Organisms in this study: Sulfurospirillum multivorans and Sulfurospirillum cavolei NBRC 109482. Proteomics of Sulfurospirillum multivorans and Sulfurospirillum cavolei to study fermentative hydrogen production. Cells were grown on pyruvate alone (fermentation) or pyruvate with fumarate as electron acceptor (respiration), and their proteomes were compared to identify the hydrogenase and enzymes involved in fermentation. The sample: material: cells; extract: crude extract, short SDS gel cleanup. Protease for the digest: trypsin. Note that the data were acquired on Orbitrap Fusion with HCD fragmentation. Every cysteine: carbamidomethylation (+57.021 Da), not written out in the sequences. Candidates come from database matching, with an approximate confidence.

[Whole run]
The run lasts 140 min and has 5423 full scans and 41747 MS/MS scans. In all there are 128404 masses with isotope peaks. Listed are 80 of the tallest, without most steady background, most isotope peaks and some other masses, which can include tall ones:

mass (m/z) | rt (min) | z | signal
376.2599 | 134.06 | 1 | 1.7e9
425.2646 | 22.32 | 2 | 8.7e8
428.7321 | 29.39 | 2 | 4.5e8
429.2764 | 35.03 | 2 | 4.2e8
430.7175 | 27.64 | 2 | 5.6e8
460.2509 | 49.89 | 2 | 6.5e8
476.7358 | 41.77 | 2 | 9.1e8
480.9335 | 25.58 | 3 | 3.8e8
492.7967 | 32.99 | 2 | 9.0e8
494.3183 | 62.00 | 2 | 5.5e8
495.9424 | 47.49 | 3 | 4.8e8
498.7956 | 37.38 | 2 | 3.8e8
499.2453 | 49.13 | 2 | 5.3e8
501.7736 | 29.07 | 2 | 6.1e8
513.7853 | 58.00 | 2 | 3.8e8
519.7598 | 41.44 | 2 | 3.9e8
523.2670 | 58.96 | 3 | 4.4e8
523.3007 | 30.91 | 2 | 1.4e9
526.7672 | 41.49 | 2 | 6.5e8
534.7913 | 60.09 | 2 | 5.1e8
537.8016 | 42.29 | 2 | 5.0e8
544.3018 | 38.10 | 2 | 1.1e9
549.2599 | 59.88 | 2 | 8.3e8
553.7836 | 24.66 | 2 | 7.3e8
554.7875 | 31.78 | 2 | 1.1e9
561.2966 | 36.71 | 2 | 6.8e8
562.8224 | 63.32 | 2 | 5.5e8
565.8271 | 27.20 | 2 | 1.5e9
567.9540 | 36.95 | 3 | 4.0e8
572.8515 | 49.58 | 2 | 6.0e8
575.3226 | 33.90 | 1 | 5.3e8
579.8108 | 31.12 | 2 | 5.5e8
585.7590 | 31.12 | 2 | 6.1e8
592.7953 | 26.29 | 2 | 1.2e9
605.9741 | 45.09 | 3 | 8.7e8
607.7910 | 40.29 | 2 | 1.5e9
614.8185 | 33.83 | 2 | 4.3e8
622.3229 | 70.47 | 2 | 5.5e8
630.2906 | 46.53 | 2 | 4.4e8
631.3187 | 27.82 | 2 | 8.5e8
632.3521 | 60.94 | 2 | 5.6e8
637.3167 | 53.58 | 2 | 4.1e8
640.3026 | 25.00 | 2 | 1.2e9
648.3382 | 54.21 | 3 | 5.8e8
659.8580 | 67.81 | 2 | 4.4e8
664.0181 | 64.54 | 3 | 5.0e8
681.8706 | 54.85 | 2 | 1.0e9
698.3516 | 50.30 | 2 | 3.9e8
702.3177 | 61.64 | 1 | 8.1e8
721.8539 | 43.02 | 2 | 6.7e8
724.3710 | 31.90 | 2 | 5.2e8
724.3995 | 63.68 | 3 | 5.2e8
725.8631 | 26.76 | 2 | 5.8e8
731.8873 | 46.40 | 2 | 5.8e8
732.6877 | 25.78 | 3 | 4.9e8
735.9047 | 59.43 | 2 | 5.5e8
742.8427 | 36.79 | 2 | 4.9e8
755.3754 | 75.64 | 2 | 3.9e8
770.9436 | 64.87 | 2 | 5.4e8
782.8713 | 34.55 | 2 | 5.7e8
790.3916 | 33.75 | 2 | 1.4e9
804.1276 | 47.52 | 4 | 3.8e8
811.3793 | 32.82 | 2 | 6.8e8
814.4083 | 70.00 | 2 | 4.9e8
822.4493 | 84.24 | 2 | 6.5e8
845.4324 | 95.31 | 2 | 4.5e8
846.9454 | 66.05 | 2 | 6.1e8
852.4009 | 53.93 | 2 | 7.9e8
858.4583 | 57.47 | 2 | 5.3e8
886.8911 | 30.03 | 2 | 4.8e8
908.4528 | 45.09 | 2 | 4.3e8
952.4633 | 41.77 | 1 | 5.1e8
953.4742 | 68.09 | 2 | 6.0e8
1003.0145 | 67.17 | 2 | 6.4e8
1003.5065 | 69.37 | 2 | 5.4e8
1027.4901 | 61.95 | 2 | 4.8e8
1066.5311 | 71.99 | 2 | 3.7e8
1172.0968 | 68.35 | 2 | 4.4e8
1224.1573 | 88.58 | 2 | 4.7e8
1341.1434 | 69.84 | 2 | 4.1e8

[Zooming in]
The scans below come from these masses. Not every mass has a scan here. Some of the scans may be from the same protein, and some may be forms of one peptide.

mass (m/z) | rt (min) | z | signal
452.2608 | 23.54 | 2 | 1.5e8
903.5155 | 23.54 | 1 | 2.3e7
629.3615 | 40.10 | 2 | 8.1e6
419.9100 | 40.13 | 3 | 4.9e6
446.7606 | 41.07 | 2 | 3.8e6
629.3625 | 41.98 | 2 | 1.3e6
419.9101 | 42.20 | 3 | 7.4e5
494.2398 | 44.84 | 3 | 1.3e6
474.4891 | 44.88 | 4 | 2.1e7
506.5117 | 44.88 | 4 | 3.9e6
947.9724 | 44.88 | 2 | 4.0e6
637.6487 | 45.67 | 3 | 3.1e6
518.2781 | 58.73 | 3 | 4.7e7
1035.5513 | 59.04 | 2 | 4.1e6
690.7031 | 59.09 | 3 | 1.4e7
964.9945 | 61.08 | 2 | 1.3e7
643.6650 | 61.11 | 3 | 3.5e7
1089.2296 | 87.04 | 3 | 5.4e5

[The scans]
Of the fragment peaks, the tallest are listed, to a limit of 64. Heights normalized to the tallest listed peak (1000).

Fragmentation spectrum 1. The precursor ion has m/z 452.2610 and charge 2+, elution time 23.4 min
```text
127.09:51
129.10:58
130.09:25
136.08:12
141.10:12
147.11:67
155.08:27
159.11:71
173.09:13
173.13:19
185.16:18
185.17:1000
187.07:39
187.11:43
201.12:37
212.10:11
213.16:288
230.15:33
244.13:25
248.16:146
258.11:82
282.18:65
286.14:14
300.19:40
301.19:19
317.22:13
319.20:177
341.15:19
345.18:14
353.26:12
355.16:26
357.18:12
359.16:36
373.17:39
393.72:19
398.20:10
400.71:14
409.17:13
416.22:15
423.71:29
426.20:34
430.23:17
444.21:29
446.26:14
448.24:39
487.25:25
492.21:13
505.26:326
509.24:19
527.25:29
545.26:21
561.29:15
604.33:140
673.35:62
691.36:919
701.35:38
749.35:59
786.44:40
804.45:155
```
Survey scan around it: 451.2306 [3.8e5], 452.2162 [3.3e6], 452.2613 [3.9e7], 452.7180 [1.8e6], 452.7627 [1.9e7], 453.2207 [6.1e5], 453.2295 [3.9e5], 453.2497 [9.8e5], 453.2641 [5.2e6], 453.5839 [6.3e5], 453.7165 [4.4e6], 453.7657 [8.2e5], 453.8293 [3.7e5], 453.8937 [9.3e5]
Annotated peaks:
* 129.10 = y1-H2O
* 130.09 = y1-NH3
* 147.11 = y1
* 155.08 = AT-H2O internal
* 159.11 = SV-CO internal
* 173.09 = AT internal
* 173.13 = LS-CO internal
* 185.17 = a2
* 187.07 = GE internal
* 187.11 = SV internal
* 201.12 = LS internal
* 213.16 = b2
* 230.15 = y2-H2O
* 244.13 = y5-H2O 2+
* 248.16 = y2
* 258.11 = GEA internal
* 282.18 = b3-H2O
* 286.14 = VGE internal
* 300.19 = b3
* 301.19 = y3-H2O
* 319.20 = y3
* 357.18 = VGEA internal
* 359.16 = GEAT internal
* 373.17 = SVGE internal
* 393.72 = y8-H2O 2+
* 430.23 = y4-H2O
* 448.24 = y4
* 487.25 = y5-H2O
* 505.26 = y5
* 604.33 = y6
* 673.35 = y7-H2O
* 691.36 = y7
* 786.44 = y8-H2O
* 804.45 = y8
Sequence: VLSVGEATK
Confidence: 0.99

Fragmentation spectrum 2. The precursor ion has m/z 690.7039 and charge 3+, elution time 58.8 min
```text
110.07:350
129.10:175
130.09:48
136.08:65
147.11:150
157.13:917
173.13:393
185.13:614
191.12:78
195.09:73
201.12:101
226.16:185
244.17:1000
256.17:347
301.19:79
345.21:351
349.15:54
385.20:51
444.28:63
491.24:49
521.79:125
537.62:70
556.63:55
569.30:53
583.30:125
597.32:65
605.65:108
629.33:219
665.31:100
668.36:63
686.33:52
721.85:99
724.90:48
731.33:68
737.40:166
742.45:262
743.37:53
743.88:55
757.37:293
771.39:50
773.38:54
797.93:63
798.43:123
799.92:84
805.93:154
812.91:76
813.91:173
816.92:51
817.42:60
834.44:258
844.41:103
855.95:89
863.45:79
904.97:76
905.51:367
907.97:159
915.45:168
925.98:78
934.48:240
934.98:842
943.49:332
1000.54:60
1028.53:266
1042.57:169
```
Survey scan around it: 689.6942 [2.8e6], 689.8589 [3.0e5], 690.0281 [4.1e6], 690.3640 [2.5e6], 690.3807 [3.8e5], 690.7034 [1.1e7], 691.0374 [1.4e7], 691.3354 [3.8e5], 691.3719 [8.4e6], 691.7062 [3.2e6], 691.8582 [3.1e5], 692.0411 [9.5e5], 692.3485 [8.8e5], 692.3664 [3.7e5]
Annotated peaks:
* 110.07 = H immonium
* 129.10 = y1-H2O
* 130.09 = y1-NH3
* 136.08 = Y immonium
* 147.11 = y1
* 157.13 = a2
* 173.13 = VT-CO internal
* 185.13 = b2
* 195.09 = GH internal
* 201.12 = VT internal
* 226.16 = y2-H2O
* 244.17 = y2
* 256.17 = b3
* 345.21 = y3
* 349.15 = YGQ internal
* 444.28 = y4
* 521.79 = y9 2+
* 583.30 = b11 2+
* 597.32 = b6
* 605.65 = y16 3+
* 629.33 = y17 3+
* 737.40 = y13 2+
* 742.45 = y7
* 757.37 = b14 2+
* 805.93 = y14 2+
* 813.91 = b15 2+
* 834.44 = y15 2+
* 863.45 = b16 2+
* 904.97 = b17-H2O 2+
* 905.51 = y8
* 907.97 = y16 2+
* 915.45 = b9
* 934.48 = y17-H2O 2+
* 934.98 = y17-NH3 2+
* 943.49 = y17 2+
* 1000.54 = a10
* 1028.53 = b10
* 1042.57 = y9
Sequence: AIAFGHGFNIHYGQIVTPK
Confidence: 0.99

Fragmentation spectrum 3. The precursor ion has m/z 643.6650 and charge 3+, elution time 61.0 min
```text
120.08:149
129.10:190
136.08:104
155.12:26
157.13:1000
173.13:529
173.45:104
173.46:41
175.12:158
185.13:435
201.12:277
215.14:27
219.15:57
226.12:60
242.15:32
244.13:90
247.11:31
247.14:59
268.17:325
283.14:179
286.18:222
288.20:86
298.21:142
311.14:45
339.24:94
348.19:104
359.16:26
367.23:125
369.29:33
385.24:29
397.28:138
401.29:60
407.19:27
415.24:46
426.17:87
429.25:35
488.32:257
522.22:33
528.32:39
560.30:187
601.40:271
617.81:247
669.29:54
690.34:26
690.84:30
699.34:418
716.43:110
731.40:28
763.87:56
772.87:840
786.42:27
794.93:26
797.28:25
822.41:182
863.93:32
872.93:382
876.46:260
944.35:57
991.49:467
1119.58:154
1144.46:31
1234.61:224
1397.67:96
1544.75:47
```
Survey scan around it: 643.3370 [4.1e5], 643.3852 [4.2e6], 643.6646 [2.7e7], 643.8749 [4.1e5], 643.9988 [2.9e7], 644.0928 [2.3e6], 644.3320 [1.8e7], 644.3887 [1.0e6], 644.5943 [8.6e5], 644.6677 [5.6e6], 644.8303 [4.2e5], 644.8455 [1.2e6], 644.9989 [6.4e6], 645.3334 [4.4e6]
Annotated peaks:
* 120.08 = F immonium
* 136.08 = Y immonium
* 157.13 = a2
* 173.13 = TV-CO internal
* 175.12 = y1
* 185.13 = b2
* 201.12 = TV internal
* 215.14 = IT internal
* 219.15 = VF-CO internal
* 244.13 = DK internal
* 247.14 = VF internal
* 268.17 = b3-H2O
* 283.14 = FY-CO internal
* 286.18 = b3
* 288.20 = y2
* 311.14 = FY internal
* 348.19 = TVF internal
* 359.16 = DKD internal
* 367.23 = b4-H2O
* 385.24 = b4
* 401.29 = y3
* 407.19 = YDK internal
* 426.17 = FYD internal
* 488.32 = y4
* 522.22 = YDKD internal
* 560.30 = y9 2+
* 601.40 = y5
* 617.81 = y10 2+
* 690.34 = y11-H2O 2+
* 690.84 = y11-H2O 2+ isotope
* 699.34 = y11 2+
* 716.43 = y6
* 763.87 = y12-H2O 2+
* 772.87 = y12 2+
* 822.41 = y13 2+
* 863.93 = y14-H2O 2+
* 872.93 = y14 2+
* 876.46 = y7
* 991.49 = y8
* 1119.58 = y9
* 1234.61 = y10
* 1397.67 = y11
* 1544.75 = y12
Sequence: AITVFYDKDCDLSIIR
Confidence: 0.99

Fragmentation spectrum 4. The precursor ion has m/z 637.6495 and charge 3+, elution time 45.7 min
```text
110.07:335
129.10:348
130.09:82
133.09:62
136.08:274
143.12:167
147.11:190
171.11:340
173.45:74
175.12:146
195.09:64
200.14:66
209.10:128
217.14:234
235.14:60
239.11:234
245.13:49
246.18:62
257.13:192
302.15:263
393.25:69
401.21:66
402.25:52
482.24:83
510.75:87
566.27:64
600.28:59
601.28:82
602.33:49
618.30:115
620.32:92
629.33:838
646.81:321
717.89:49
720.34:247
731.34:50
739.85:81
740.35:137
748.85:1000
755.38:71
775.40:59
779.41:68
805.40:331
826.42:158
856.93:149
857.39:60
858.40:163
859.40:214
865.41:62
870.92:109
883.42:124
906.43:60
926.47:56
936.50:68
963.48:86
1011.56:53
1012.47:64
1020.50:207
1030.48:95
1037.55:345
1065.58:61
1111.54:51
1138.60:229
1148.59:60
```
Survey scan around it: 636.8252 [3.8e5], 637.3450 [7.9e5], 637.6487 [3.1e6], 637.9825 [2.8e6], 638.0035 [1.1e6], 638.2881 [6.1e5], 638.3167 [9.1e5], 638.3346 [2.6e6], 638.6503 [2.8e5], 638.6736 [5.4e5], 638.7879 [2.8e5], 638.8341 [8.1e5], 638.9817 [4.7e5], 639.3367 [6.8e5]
Annotated peaks:
* 110.07 = H immonium
* 143.12 = a2
* 171.11 = b2
* 175.12 = y1
* 195.09 = GH internal
* 209.10 = HA internal
* 217.14 = MI-CO internal
* 245.13 = MI internal
* 302.15 = b3
* 402.25 = y3
* 482.24 = y8 2+
* 510.75 = y9 2+
* 566.27 = y10-NH3 2+
* 602.33 = y5
* 618.30 = y11 2+
* 646.81 = y12 2+
* 720.34 = y13 2+
* 739.85 = y14-H2O 2+
* 740.35 = y14-NH3 2+
* 748.85 = y14 2+
* 755.38 = y6
* 805.40 = y15 2+
* 826.42 = y7
* 870.92 = y16 2+
* 906.43 = y17 2+
* 963.48 = y8
* 1020.50 = y9
Sequence: VAMIGFGSQGHAH[Oxidation]AENLR
Confidence: 0.98
Likely also present: HTTSVLEDFVK, 2+, precursor 638.33. Ions: y1 147.11, b2 239.11, y2 246.18, y3 393.25, b8 883.42, y8 936.50, b9 1030.48, y9 1037.55, y10 1138.60

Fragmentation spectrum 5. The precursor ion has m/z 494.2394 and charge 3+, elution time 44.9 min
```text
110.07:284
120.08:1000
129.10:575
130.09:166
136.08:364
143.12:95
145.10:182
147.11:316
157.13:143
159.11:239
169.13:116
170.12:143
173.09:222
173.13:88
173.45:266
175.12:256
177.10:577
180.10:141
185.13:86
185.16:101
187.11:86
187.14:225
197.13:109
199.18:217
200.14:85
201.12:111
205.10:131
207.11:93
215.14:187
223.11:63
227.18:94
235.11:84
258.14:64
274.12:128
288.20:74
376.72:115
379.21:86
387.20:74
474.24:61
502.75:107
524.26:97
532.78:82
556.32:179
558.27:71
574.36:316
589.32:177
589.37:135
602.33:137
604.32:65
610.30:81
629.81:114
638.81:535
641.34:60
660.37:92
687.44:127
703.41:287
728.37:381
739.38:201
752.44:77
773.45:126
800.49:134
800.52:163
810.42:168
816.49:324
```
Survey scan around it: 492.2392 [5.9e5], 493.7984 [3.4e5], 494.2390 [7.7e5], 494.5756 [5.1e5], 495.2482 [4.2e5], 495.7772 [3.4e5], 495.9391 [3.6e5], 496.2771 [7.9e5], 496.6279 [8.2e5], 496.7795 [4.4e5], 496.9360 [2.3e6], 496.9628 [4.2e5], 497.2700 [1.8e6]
Annotated peaks:
* 110.07 = H immonium
* 120.08 = F immonium
* 175.12 = y1
* 177.10 = a2
* 205.10 = b2
* 288.20 = y2
* 474.24 = y8 2+
* 502.75 = y9 2+
* 558.27 = y10-NH3 2+
* 602.33 = y5
* 610.30 = y11 2+
* 629.81 = y12-H2O 2+
* 638.81 = y12 2+
* 739.38 = y6
* 810.42 = y7
Sequence: GFGSQGHAHAENLR
Confidence: 0.99

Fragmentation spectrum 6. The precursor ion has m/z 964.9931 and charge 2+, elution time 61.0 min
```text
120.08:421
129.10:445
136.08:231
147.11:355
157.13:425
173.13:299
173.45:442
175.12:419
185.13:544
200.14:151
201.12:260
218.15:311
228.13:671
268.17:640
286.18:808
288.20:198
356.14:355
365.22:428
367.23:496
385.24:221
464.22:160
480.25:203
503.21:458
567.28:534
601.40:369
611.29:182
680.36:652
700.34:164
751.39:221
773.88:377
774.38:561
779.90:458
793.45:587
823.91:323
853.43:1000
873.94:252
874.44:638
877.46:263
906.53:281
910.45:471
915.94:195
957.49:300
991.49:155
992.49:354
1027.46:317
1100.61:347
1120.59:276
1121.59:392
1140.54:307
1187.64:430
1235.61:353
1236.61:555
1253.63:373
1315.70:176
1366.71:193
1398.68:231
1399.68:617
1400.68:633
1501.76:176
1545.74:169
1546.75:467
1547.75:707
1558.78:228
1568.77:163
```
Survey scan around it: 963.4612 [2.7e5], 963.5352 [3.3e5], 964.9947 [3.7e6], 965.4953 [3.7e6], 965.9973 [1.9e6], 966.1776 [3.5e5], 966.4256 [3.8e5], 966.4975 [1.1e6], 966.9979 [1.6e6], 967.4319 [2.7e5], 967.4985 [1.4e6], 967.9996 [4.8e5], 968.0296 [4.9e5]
The same neutral mass as scan 3, at another charge and at about the same time. Recurring here: that scan's b2, b3, b4, y1, y2, y5 and y8.
Annotated peaks:
* 120.08 = F immonium
* 136.08 = Y immonium
* 157.13 = a2
* 175.12 = y1
* 185.13 = b2
* 268.17 = b3-H2O
* 286.18 = b3
* 288.20 = y2
* 367.23 = b4-H2O
* 385.24 = b4
* 601.40 = y5
* 991.49 = y8
Sequence: AITVFYDKDCDLSIIR
Confidence: 0.90

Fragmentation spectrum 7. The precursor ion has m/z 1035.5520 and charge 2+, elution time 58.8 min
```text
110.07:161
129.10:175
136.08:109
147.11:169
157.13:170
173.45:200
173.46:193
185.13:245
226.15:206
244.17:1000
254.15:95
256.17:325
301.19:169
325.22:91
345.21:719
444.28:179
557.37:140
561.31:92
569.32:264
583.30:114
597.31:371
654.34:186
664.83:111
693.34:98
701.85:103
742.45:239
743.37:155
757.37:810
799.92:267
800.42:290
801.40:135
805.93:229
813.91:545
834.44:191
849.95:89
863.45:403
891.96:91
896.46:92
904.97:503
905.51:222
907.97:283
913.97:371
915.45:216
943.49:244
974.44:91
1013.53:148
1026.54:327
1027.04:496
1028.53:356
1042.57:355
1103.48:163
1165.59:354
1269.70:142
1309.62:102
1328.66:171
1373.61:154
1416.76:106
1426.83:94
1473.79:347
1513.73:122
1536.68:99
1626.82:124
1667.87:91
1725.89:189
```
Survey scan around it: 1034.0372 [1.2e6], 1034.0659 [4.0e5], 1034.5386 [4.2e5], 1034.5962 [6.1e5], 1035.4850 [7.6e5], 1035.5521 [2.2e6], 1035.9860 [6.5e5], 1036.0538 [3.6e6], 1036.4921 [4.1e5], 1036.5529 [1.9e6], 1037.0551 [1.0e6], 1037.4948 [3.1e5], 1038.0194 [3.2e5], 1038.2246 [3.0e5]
Same neutral mass as scan 2, in a different charge state and at about the same time. Shared peaks include that scan's y4, y7, y8, y9, y14 2+, y15 2+, y16 2+ and y17 2+.
Annotated peaks:
* 110.07 = H immonium
* 129.10 = y1-H2O
* 136.08 = Y immonium
* 147.11 = y1
* 157.13 = a2
* 185.13 = b2
* 226.15 = y2-H2O
* 244.17 = y2
* 256.17 = b3
* 345.21 = y3
* 444.28 = y4
* 557.37 = y5
* 569.32 = y10-H2O 2+
* 583.30 = b11 2+
* 597.31 = b6
* 654.34 = b7
* 664.83 = b12 2+
* 693.34 = b13 2+
* 742.45 = y7
* 757.37 = b14 2+
* 801.40 = b8
* 805.93 = y14 2+
* 813.91 = b15 2+
* 834.44 = y15 2+
* 863.45 = b16 2+
* 904.97 = b17-H2O 2+
* 905.51 = y8
* 907.97 = y16 2+
* 913.97 = b17 2+
* 915.45 = b9
* 943.49 = y17 2+
* 1026.54 = p-H2O 2+
* 1027.04 = p-NH3 2+
* 1028.53 = b10
* 1042.57 = y9
* 1165.59 = b11
* 1269.70 = y11
* 1328.66 = b12
* 1416.76 = y12
* 1473.79 = y13
* 1513.73 = b14
* 1626.82 = b15
* 1667.87 = y15
* 1725.89 = b16
Sequence: AIAFGHGFNIHYGQIVTPK
Confidence: 0.99

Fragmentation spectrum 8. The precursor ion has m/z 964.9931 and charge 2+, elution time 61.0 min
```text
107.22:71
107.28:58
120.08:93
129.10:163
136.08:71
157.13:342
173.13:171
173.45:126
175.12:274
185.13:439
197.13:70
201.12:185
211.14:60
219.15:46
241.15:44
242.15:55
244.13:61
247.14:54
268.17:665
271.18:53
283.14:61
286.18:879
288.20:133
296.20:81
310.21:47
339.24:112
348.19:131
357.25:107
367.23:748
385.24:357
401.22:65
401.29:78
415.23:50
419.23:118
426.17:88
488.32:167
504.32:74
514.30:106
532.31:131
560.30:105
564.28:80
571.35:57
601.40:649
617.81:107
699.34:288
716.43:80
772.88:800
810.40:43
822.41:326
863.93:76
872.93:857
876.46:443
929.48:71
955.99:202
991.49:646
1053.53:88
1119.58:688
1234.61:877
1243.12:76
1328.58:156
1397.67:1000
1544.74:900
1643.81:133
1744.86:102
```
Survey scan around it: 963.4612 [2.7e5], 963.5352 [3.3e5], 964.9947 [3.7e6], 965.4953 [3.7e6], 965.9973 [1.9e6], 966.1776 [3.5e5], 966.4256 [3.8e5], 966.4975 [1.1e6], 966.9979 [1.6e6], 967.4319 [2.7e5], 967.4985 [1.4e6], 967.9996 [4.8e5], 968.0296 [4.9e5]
Same precursor as scan 6 and at about the same time. The peaks in common include scan 6's b2, b3, b4, y1, y2, y5 and y8.
Annotated peaks:
* 120.08 = F immonium
* 136.08 = Y immonium
* 157.13 = a2
* 173.13 = TV-CO internal
* 175.12 = y1
* 185.13 = b2
* 201.12 = TV internal
* 219.15 = VF-CO internal
* 244.13 = DK internal
* 247.14 = VF internal
* 268.17 = b3-H2O
* 271.18 = y2-NH3
* 286.18 = b3
* 288.20 = y2
* 348.19 = TVF internal
* 357.25 = a4
* 367.23 = b4-H2O
* 385.24 = b4
* 401.29 = y3
* 426.17 = FYD internal
* 488.32 = y4
* 504.32 = a5
* 514.30 = b5-H2O
* 532.31 = b5
* 560.30 = y9 2+
* 601.40 = y5
* 617.81 = y10 2+
* 699.34 = y11 2+
* 716.43 = y6
* 772.88 = y12 2+
* 810.40 = b7
* 822.41 = y13 2+
* 863.93 = y14-H2O 2+
* 872.93 = y14 2+
* 876.46 = y7
* 929.48 = y15 2+
* 955.99 = p-H2O 2+
* 991.49 = y8
* 1053.53 = b9
* 1119.58 = y9
* 1234.61 = y10
* 1328.58 = b11
* 1397.67 = y11
* 1544.74 = y12
* 1643.81 = y13
* 1744.86 = y14
Sequence: AITVFYDKDCDLSIIR
Confidence: 0.99

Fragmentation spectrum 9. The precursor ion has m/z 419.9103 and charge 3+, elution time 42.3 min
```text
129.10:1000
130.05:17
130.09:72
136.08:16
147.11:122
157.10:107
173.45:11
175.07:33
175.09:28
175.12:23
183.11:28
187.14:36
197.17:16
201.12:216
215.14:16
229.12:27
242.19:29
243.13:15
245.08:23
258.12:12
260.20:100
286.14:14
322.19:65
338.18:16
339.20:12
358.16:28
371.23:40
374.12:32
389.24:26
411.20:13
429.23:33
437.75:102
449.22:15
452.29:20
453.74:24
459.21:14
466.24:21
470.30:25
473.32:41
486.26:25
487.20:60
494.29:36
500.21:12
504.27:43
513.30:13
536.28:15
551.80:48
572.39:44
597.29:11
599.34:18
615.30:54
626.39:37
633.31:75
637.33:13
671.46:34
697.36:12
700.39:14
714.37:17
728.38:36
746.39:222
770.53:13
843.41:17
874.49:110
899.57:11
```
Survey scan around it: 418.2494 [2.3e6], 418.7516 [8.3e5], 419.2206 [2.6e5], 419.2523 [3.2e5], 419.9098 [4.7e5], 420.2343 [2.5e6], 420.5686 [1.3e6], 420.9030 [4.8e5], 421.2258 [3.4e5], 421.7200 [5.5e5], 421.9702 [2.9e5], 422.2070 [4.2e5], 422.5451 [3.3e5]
Annotated peaks:
* 129.10 = y1-H2O
* 130.09 = y1-NH3
* 147.11 = y1
* 175.07 = a2
* 473.32 = y4
* 572.39 = y5
* 671.46 = y6
* 770.53 = y7
* 899.57 = y8
Sequence: DSGVEVVVGLRK
Confidence: 0.85

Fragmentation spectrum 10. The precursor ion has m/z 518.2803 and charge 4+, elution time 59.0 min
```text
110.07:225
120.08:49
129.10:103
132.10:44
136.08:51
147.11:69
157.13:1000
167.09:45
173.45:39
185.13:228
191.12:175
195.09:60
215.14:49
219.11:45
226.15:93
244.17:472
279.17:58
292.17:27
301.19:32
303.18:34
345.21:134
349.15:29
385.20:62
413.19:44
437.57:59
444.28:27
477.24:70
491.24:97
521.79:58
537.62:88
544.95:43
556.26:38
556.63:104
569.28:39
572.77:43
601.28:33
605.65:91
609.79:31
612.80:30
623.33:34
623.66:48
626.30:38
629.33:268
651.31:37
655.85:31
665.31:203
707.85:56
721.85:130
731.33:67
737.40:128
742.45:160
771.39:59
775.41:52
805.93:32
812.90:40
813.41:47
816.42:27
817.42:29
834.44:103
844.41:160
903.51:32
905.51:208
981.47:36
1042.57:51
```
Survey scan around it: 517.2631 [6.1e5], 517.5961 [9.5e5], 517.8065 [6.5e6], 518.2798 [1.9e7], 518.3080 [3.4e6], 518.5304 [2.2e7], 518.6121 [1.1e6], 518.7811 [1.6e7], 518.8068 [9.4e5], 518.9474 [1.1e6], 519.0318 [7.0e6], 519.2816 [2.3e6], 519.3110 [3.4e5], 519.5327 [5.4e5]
Same neutral mass as scan 2, at another charge and at about the same time. The peaks in common include that scan's y8, y9, y9 2+, y13 2+, y14 2+, y15 2+, y16 3+ and y17 3+.
Annotated peaks:
* 110.07 = H immonium
* 120.08 = F immonium
* 129.10 = y1-H2O
* 136.08 = Y immonium
* 147.11 = y1
* 157.13 = a2
* 167.09 = GH-CO internal
* 185.13 = b2
* 191.12 = AF-CO internal
* 195.09 = GH internal
* 219.11 = AF internal
* 226.15 = y2-H2O
* 244.17 = y2
* 345.21 = y3
* 349.15 = YGQ internal
* 413.19 = AFGH internal
* 444.28 = y4
* 521.79 = y9 2+
* 537.62 = y14 3+
* 556.63 = y15 3+
* 605.65 = y16 3+
* 629.33 = y17 3+
* 737.40 = y13 2+
* 742.45 = y7
* 805.93 = y14 2+
* 834.44 = y15 2+
* 905.51 = y8
* 1042.57 = y9
Sequence: AIAFGHGFNIHYGQIVTPK
Confidence: 0.99

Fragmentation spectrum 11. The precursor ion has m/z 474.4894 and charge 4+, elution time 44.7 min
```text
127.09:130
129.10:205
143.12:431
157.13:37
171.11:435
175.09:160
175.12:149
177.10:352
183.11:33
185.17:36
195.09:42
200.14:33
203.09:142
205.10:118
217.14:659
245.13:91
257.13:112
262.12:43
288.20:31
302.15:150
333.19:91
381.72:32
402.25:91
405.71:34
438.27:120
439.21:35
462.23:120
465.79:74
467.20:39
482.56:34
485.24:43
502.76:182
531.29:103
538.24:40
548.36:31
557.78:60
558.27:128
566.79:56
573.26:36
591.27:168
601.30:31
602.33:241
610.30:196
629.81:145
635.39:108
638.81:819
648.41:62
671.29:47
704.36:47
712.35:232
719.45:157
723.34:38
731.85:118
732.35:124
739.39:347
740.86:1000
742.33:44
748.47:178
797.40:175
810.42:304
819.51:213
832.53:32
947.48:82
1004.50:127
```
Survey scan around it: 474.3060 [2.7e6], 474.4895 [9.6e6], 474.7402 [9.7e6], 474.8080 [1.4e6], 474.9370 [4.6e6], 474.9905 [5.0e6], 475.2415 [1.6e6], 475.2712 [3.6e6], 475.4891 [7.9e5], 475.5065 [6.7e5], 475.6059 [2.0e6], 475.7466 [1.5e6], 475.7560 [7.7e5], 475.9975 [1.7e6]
Relative to scan 4, the neutral mass is about 16.00 Da lighter. Recurring here: scan 4's b2, b3, y1, y3 and y5. Moved by the same mass, divided by the ion's charge: that scan's y6 to 739.39, y7 to 810.42, y8 to 947.48, y9 to 1004.50, y9 2+ to 502.76.
Annotated peaks:
* 143.12 = a2
* 171.11 = b2
* 175.09 = AM-CO internal
* 175.12 = y1
* 177.10 = GF-CO internal
* 195.09 = GH internal
* 203.09 = AM internal
* 205.10 = GF internal
* 217.14 = MI-CO internal
* 245.13 = MI internal
* 262.12 = GFG internal
* 288.20 = y2
* 302.15 = b3
* 402.25 = y3
* 405.71 = y7 2+
* 502.76 = y9 2+
* 531.29 = y4
* 557.78 = y10-H2O 2+
* 558.27 = y10-NH3 2+
* 566.79 = y10 2+
* 601.30 = y11-H2O 2+
* 602.33 = y5
* 610.30 = y11 2+
* 629.81 = y12-H2O 2+
* 638.81 = y12 2+
* 712.35 = y13 2+
* 731.85 = y14-H2O 2+
* 732.35 = y14-NH3 2+
* 739.39 = y6
* 740.86 = y14 2+
* 797.40 = y15 2+
* 810.42 = y7
* 947.48 = y8
* 1004.50 = y9
Sequence: VAMIGFGSQGHAHAENLR
Confidence: 0.99

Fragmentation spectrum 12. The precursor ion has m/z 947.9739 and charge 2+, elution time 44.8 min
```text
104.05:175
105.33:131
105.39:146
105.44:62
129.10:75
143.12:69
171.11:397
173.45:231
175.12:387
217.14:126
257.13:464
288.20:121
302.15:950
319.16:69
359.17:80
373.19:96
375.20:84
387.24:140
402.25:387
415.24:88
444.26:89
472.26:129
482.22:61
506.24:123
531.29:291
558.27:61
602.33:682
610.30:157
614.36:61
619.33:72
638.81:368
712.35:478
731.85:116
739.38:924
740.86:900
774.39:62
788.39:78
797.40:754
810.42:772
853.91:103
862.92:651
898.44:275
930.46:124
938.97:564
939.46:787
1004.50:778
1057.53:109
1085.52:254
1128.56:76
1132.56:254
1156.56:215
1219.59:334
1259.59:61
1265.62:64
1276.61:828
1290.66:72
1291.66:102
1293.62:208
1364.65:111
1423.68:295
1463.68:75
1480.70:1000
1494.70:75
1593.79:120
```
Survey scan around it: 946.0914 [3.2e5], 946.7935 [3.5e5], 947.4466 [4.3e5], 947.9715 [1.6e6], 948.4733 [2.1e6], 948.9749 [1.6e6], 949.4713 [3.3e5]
Same neutral mass as scan 11, in a different charge state and at about the same time. Recurring here: that scan's y6, y7, y9, y11 2+, y12 2+, y13 2+, y14 2+ and y15 2+.
Annotated peaks:
* 104.05 = M immonium
* 143.12 = a2
* 171.11 = b2
* 175.12 = y1
* 288.20 = y2
* 302.15 = b3
* 373.19 = AMIG internal
* 375.20 = IGFG internal
* 387.24 = a4
* 402.25 = y3
* 415.24 = b4
* 444.26 = a5
* 472.26 = b5
* 531.29 = y4
* 558.27 = y10-NH3 2+
* 602.33 = y5
* 610.30 = y11 2+
* 619.33 = b6
* 638.81 = y12 2+
* 712.35 = y13 2+
* 731.85 = y14-H2O 2+
* 739.38 = y6
* 740.86 = y14 2+
* 788.39 = y15-H2O 2+
* 797.40 = y15 2+
* 810.42 = y7
* 853.91 = y16-H2O 2+
* 862.92 = y16 2+
* 898.44 = y17 2+
* 930.46 = b10-H2O
* 938.97 = p-H2O 2+
* 939.46 = p-NH3 2+
* 1004.50 = y9
* 1057.53 = a11
* 1085.52 = b11
* 1128.56 = a12
* 1132.56 = y10
* 1156.56 = b12
* 1219.59 = y11
* 1259.59 = y12-NH3
* 1265.62 = a13
* 1276.61 = y12
* 1293.62 = b13
* 1364.65 = b14
* 1423.68 = y13
* 1463.68 = y14-NH3
* 1480.70 = y14
* 1593.79 = y15
Sequence: VAMIGFGSQGHAHAENLR
Confidence: 0.99

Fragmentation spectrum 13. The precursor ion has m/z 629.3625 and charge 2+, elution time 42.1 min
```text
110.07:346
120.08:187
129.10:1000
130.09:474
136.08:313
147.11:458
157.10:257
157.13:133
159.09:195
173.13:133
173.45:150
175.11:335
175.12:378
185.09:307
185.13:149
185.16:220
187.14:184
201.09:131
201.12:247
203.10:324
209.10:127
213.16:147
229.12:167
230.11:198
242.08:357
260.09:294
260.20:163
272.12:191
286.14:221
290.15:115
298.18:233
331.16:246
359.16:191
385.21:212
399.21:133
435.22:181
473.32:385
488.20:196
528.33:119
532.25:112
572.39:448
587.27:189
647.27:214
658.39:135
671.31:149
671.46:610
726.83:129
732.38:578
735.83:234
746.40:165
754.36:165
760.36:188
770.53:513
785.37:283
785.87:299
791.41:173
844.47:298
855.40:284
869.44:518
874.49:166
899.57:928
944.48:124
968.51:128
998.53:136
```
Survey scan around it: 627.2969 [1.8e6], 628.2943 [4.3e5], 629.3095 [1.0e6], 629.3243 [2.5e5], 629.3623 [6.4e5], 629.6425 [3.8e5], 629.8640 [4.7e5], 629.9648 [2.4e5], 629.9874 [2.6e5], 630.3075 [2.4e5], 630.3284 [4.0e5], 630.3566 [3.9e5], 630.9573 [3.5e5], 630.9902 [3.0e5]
The same neutral mass as scan 9, at another charge and at about the same time. Shared peaks include scan 9's y1, y4, y5, y6, y7 and y8.
Annotated peaks:
* 129.10 = y1-H2O
* 130.09 = y1-NH3
* 147.11 = y1
* 242.08 = b3-H2O
* 260.09 = b3
* 286.14 = GVE internal
* 331.16 = a4
* 359.16 = b4
* 473.32 = y4
* 488.20 = b5
* 528.33 = y10 2+
* 572.39 = y5
* 587.27 = b6
* 671.46 = y6
* 770.53 = y7
* 899.57 = y8
Sequence: DSGVEVVVGLRK
Confidence: 0.98
Likely also present: GVDIKLEDEIK, 2+, precursor 629.85. Ions: b2 157.10, y2 260.20, b3 272.12, b4 385.21, y6 746.40, y7 874.49

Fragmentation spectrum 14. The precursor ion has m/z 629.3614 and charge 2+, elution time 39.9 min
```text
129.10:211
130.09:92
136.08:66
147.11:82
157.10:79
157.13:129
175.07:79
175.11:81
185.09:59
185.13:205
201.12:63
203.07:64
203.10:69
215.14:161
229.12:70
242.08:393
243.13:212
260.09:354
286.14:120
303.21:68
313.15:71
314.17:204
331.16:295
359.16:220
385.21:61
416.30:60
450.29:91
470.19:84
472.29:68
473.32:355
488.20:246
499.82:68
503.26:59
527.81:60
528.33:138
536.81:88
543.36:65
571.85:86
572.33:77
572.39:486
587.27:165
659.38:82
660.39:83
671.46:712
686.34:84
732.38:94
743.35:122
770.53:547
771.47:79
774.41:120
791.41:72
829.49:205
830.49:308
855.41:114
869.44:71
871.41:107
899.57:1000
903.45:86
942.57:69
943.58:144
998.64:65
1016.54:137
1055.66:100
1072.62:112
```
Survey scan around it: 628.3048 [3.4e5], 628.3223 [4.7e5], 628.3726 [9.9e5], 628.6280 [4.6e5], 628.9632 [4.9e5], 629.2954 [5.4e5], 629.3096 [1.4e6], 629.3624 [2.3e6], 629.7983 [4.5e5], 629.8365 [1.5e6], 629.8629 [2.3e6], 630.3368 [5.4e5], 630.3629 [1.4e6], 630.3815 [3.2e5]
Same neutral mass as scan 9, in a different charge state, but 2 min earlier. Recurring here: that scan's y1, y4, y5, y6, y7 and y8.
Annotated peaks:
* 129.10 = y1-H2O
* 130.09 = y1-NH3
* 147.11 = y1
* 157.10 = GV internal
* 175.07 = a2
* 201.12 = VE-CO internal
* 203.07 = b2
* 229.12 = VE internal
* 242.08 = b3-H2O
* 260.09 = b3
* 286.14 = GVE internal
* 303.21 = y2
* 331.16 = a4
* 359.16 = b4
* 385.21 = GVEV internal
* 416.30 = y3
* 450.29 = y8 2+
* 470.19 = b5-H2O
* 473.32 = y4
* 488.20 = b5
* 499.82 = y9 2+
* 528.33 = y10 2+
* 571.85 = y11 2+
* 572.39 = y5
* 587.27 = b6
* 671.46 = y6
* 686.34 = b7
* 770.53 = y7
* 899.57 = y8
* 998.64 = y9
* 1055.66 = y10
Sequence: DSGVEVVVGLRK
Confidence: 0.99
Likely also present: LAELGINELRK, 2+, precursor 628.37. Ions: b2 185.13, b3 314.17, y5 659.38, y7 829.49, y8 942.57

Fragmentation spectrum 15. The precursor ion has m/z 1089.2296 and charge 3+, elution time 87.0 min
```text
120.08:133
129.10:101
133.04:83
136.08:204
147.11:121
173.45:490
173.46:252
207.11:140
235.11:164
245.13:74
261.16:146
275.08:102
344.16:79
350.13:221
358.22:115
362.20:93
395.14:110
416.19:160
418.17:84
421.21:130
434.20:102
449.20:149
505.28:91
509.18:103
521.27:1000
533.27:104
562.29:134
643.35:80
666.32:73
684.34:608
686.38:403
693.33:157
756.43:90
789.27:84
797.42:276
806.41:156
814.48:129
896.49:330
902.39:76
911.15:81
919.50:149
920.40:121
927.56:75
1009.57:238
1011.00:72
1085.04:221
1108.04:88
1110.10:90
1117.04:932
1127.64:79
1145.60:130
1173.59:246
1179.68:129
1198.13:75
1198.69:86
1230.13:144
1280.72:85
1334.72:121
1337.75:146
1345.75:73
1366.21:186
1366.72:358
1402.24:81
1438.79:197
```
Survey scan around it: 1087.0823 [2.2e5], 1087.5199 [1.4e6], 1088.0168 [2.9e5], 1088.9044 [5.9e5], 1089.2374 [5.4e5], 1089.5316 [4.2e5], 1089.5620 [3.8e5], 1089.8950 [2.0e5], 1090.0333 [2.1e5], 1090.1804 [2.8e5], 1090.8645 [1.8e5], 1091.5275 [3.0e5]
Annotated peaks:
* 120.08 = F immonium
* 129.10 = y1-H2O
* 136.08 = Y immonium
* 147.11 = y1
* 207.11 = a2
* 235.11 = b2
* 350.13 = b3
* 358.22 = IMI internal
* 362.20 = y4
* 421.21 = a4
* 449.20 = b4
* 562.29 = b5
* 686.38 = y7
* 693.33 = b6
* 806.41 = b7
* 814.48 = y8
* 919.50 = b8
* 927.56 = y9
* 1011.00 = y19 2+
* 1085.04 = y21-CH4SO 2+
* 1108.04 = y21-H2O 2+
* 1117.04 = y21 2+
* 1127.64 = y11
* 1173.59 = y22 2+
* 1198.13 = y23-CH4SO 2+
* 1198.69 = y12
* 1230.13 = y23 2+
* 1345.75 = y13
Sequence: YADVIMILLPDEM[Oxidation]QGDVFAAEIKPNLSAGK via the M+1 peak
Confidence: 0.98

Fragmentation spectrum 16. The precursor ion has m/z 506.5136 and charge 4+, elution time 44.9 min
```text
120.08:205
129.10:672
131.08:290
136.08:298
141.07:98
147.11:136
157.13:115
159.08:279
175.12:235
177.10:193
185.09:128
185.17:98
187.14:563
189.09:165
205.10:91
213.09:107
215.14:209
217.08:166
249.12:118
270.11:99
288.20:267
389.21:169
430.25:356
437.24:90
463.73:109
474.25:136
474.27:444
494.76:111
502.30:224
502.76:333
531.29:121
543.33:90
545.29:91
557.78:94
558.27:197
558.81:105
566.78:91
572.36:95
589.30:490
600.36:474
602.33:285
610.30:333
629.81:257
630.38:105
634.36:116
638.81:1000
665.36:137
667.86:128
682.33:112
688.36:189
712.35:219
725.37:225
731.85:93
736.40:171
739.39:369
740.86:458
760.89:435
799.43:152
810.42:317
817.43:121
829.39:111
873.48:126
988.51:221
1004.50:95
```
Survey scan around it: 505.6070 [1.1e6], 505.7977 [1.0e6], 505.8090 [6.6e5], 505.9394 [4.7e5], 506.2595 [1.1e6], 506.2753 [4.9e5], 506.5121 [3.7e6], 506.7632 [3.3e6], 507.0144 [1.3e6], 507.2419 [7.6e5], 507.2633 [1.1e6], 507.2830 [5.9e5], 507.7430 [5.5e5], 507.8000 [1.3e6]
Against scan 12, the neutral mass is about 128.09 Da heavier. Recurring here: scan 12's y5, y6, y7, y9, y11 2+, y12 2+, y13 2+ and y14 2+. Shifted by that mass: that scan's b3 to 430.25 (b4 here), b4 to 543.33 (b5 here), b5 to 600.36 (b6 here).
Annotated peaks:
* 120.08 = F immonium
* 175.12 = y1
* 177.10 = GF-CO internal
* 205.10 = GF internal
* 288.20 = y2
* 430.25 = b4
* 474.25 = y8 2+
* 502.76 = y9 2+
* 531.29 = y4
* 543.33 = b5
* 557.78 = y10-H2O 2+
* 558.27 = y10-NH3 2+
* 566.78 = y10 2+
* 572.36 = a6
* 600.36 = b6
* 602.33 = y5
* 610.30 = y11 2+
* 629.81 = y12-H2O 2+
* 638.81 = y12 2+
* 712.35 = y13 2+
* 731.85 = y14-H2O 2+
* 739.39 = y6
* 740.86 = y14 2+
* 810.42 = y7
* 1004.50 = y9
Sequence: KVAMIGFGSQGHAHAENLR
Confidence: 0.99

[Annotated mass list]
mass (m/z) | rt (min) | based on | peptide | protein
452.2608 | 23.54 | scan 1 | VLSVGEATK | ilvC
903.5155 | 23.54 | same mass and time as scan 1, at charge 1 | VLSVGEATK | ilvC
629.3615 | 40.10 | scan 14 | DSGVEVVVGLRK | ilvC
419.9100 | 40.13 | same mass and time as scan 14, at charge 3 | DSGVEVVVGLRK | ilvC
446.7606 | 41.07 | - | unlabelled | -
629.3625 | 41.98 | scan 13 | DSGVEVVVGLRK | ilvC
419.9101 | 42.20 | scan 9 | DSGVEVVVGLRK | ilvC
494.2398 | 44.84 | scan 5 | GFGSQGHAHAENLR | ilvC
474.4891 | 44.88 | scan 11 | VAMIGFGSQGHAHAENLR | ilvC
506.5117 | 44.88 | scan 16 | KVAMIGFGSQGHAHAENLR | ilvC
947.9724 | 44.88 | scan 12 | VAMIGFGSQGHAHAENLR | ilvC
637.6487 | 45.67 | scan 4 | VAMIGFGSQGHAH[Oxidation]AENLR | ilvC
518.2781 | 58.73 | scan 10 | AIAFGHGFNIHYGQIVTPK | ilvC
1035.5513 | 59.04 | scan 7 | AIAFGHGFNIHYGQIVTPK | ilvC
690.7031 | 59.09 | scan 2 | AIAFGHGFNIHYGQIVTPK | ilvC
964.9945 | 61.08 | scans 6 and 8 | AITVFYDKDCDLSIIR | ilvC
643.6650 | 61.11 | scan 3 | AITVFYDKDCDLSIIR | ilvC
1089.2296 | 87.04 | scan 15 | YADVIMILLPDEM[Oxidation]QGDVFAAEIKPNLSAGK via the M+1 peak | ilvC

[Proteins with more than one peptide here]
- Scans 1, 2, 3, 4, 5, 6, 7, 8, 9, 10, 11, 12, 13, 14, 15 and 16: 8 peptides of Ketol-acid reductoisomerase (NADP(+)) (ilvC, A0AA86AKT8). These scans cover residues 2-17, 20-50 and 65-122 of its 340 residues.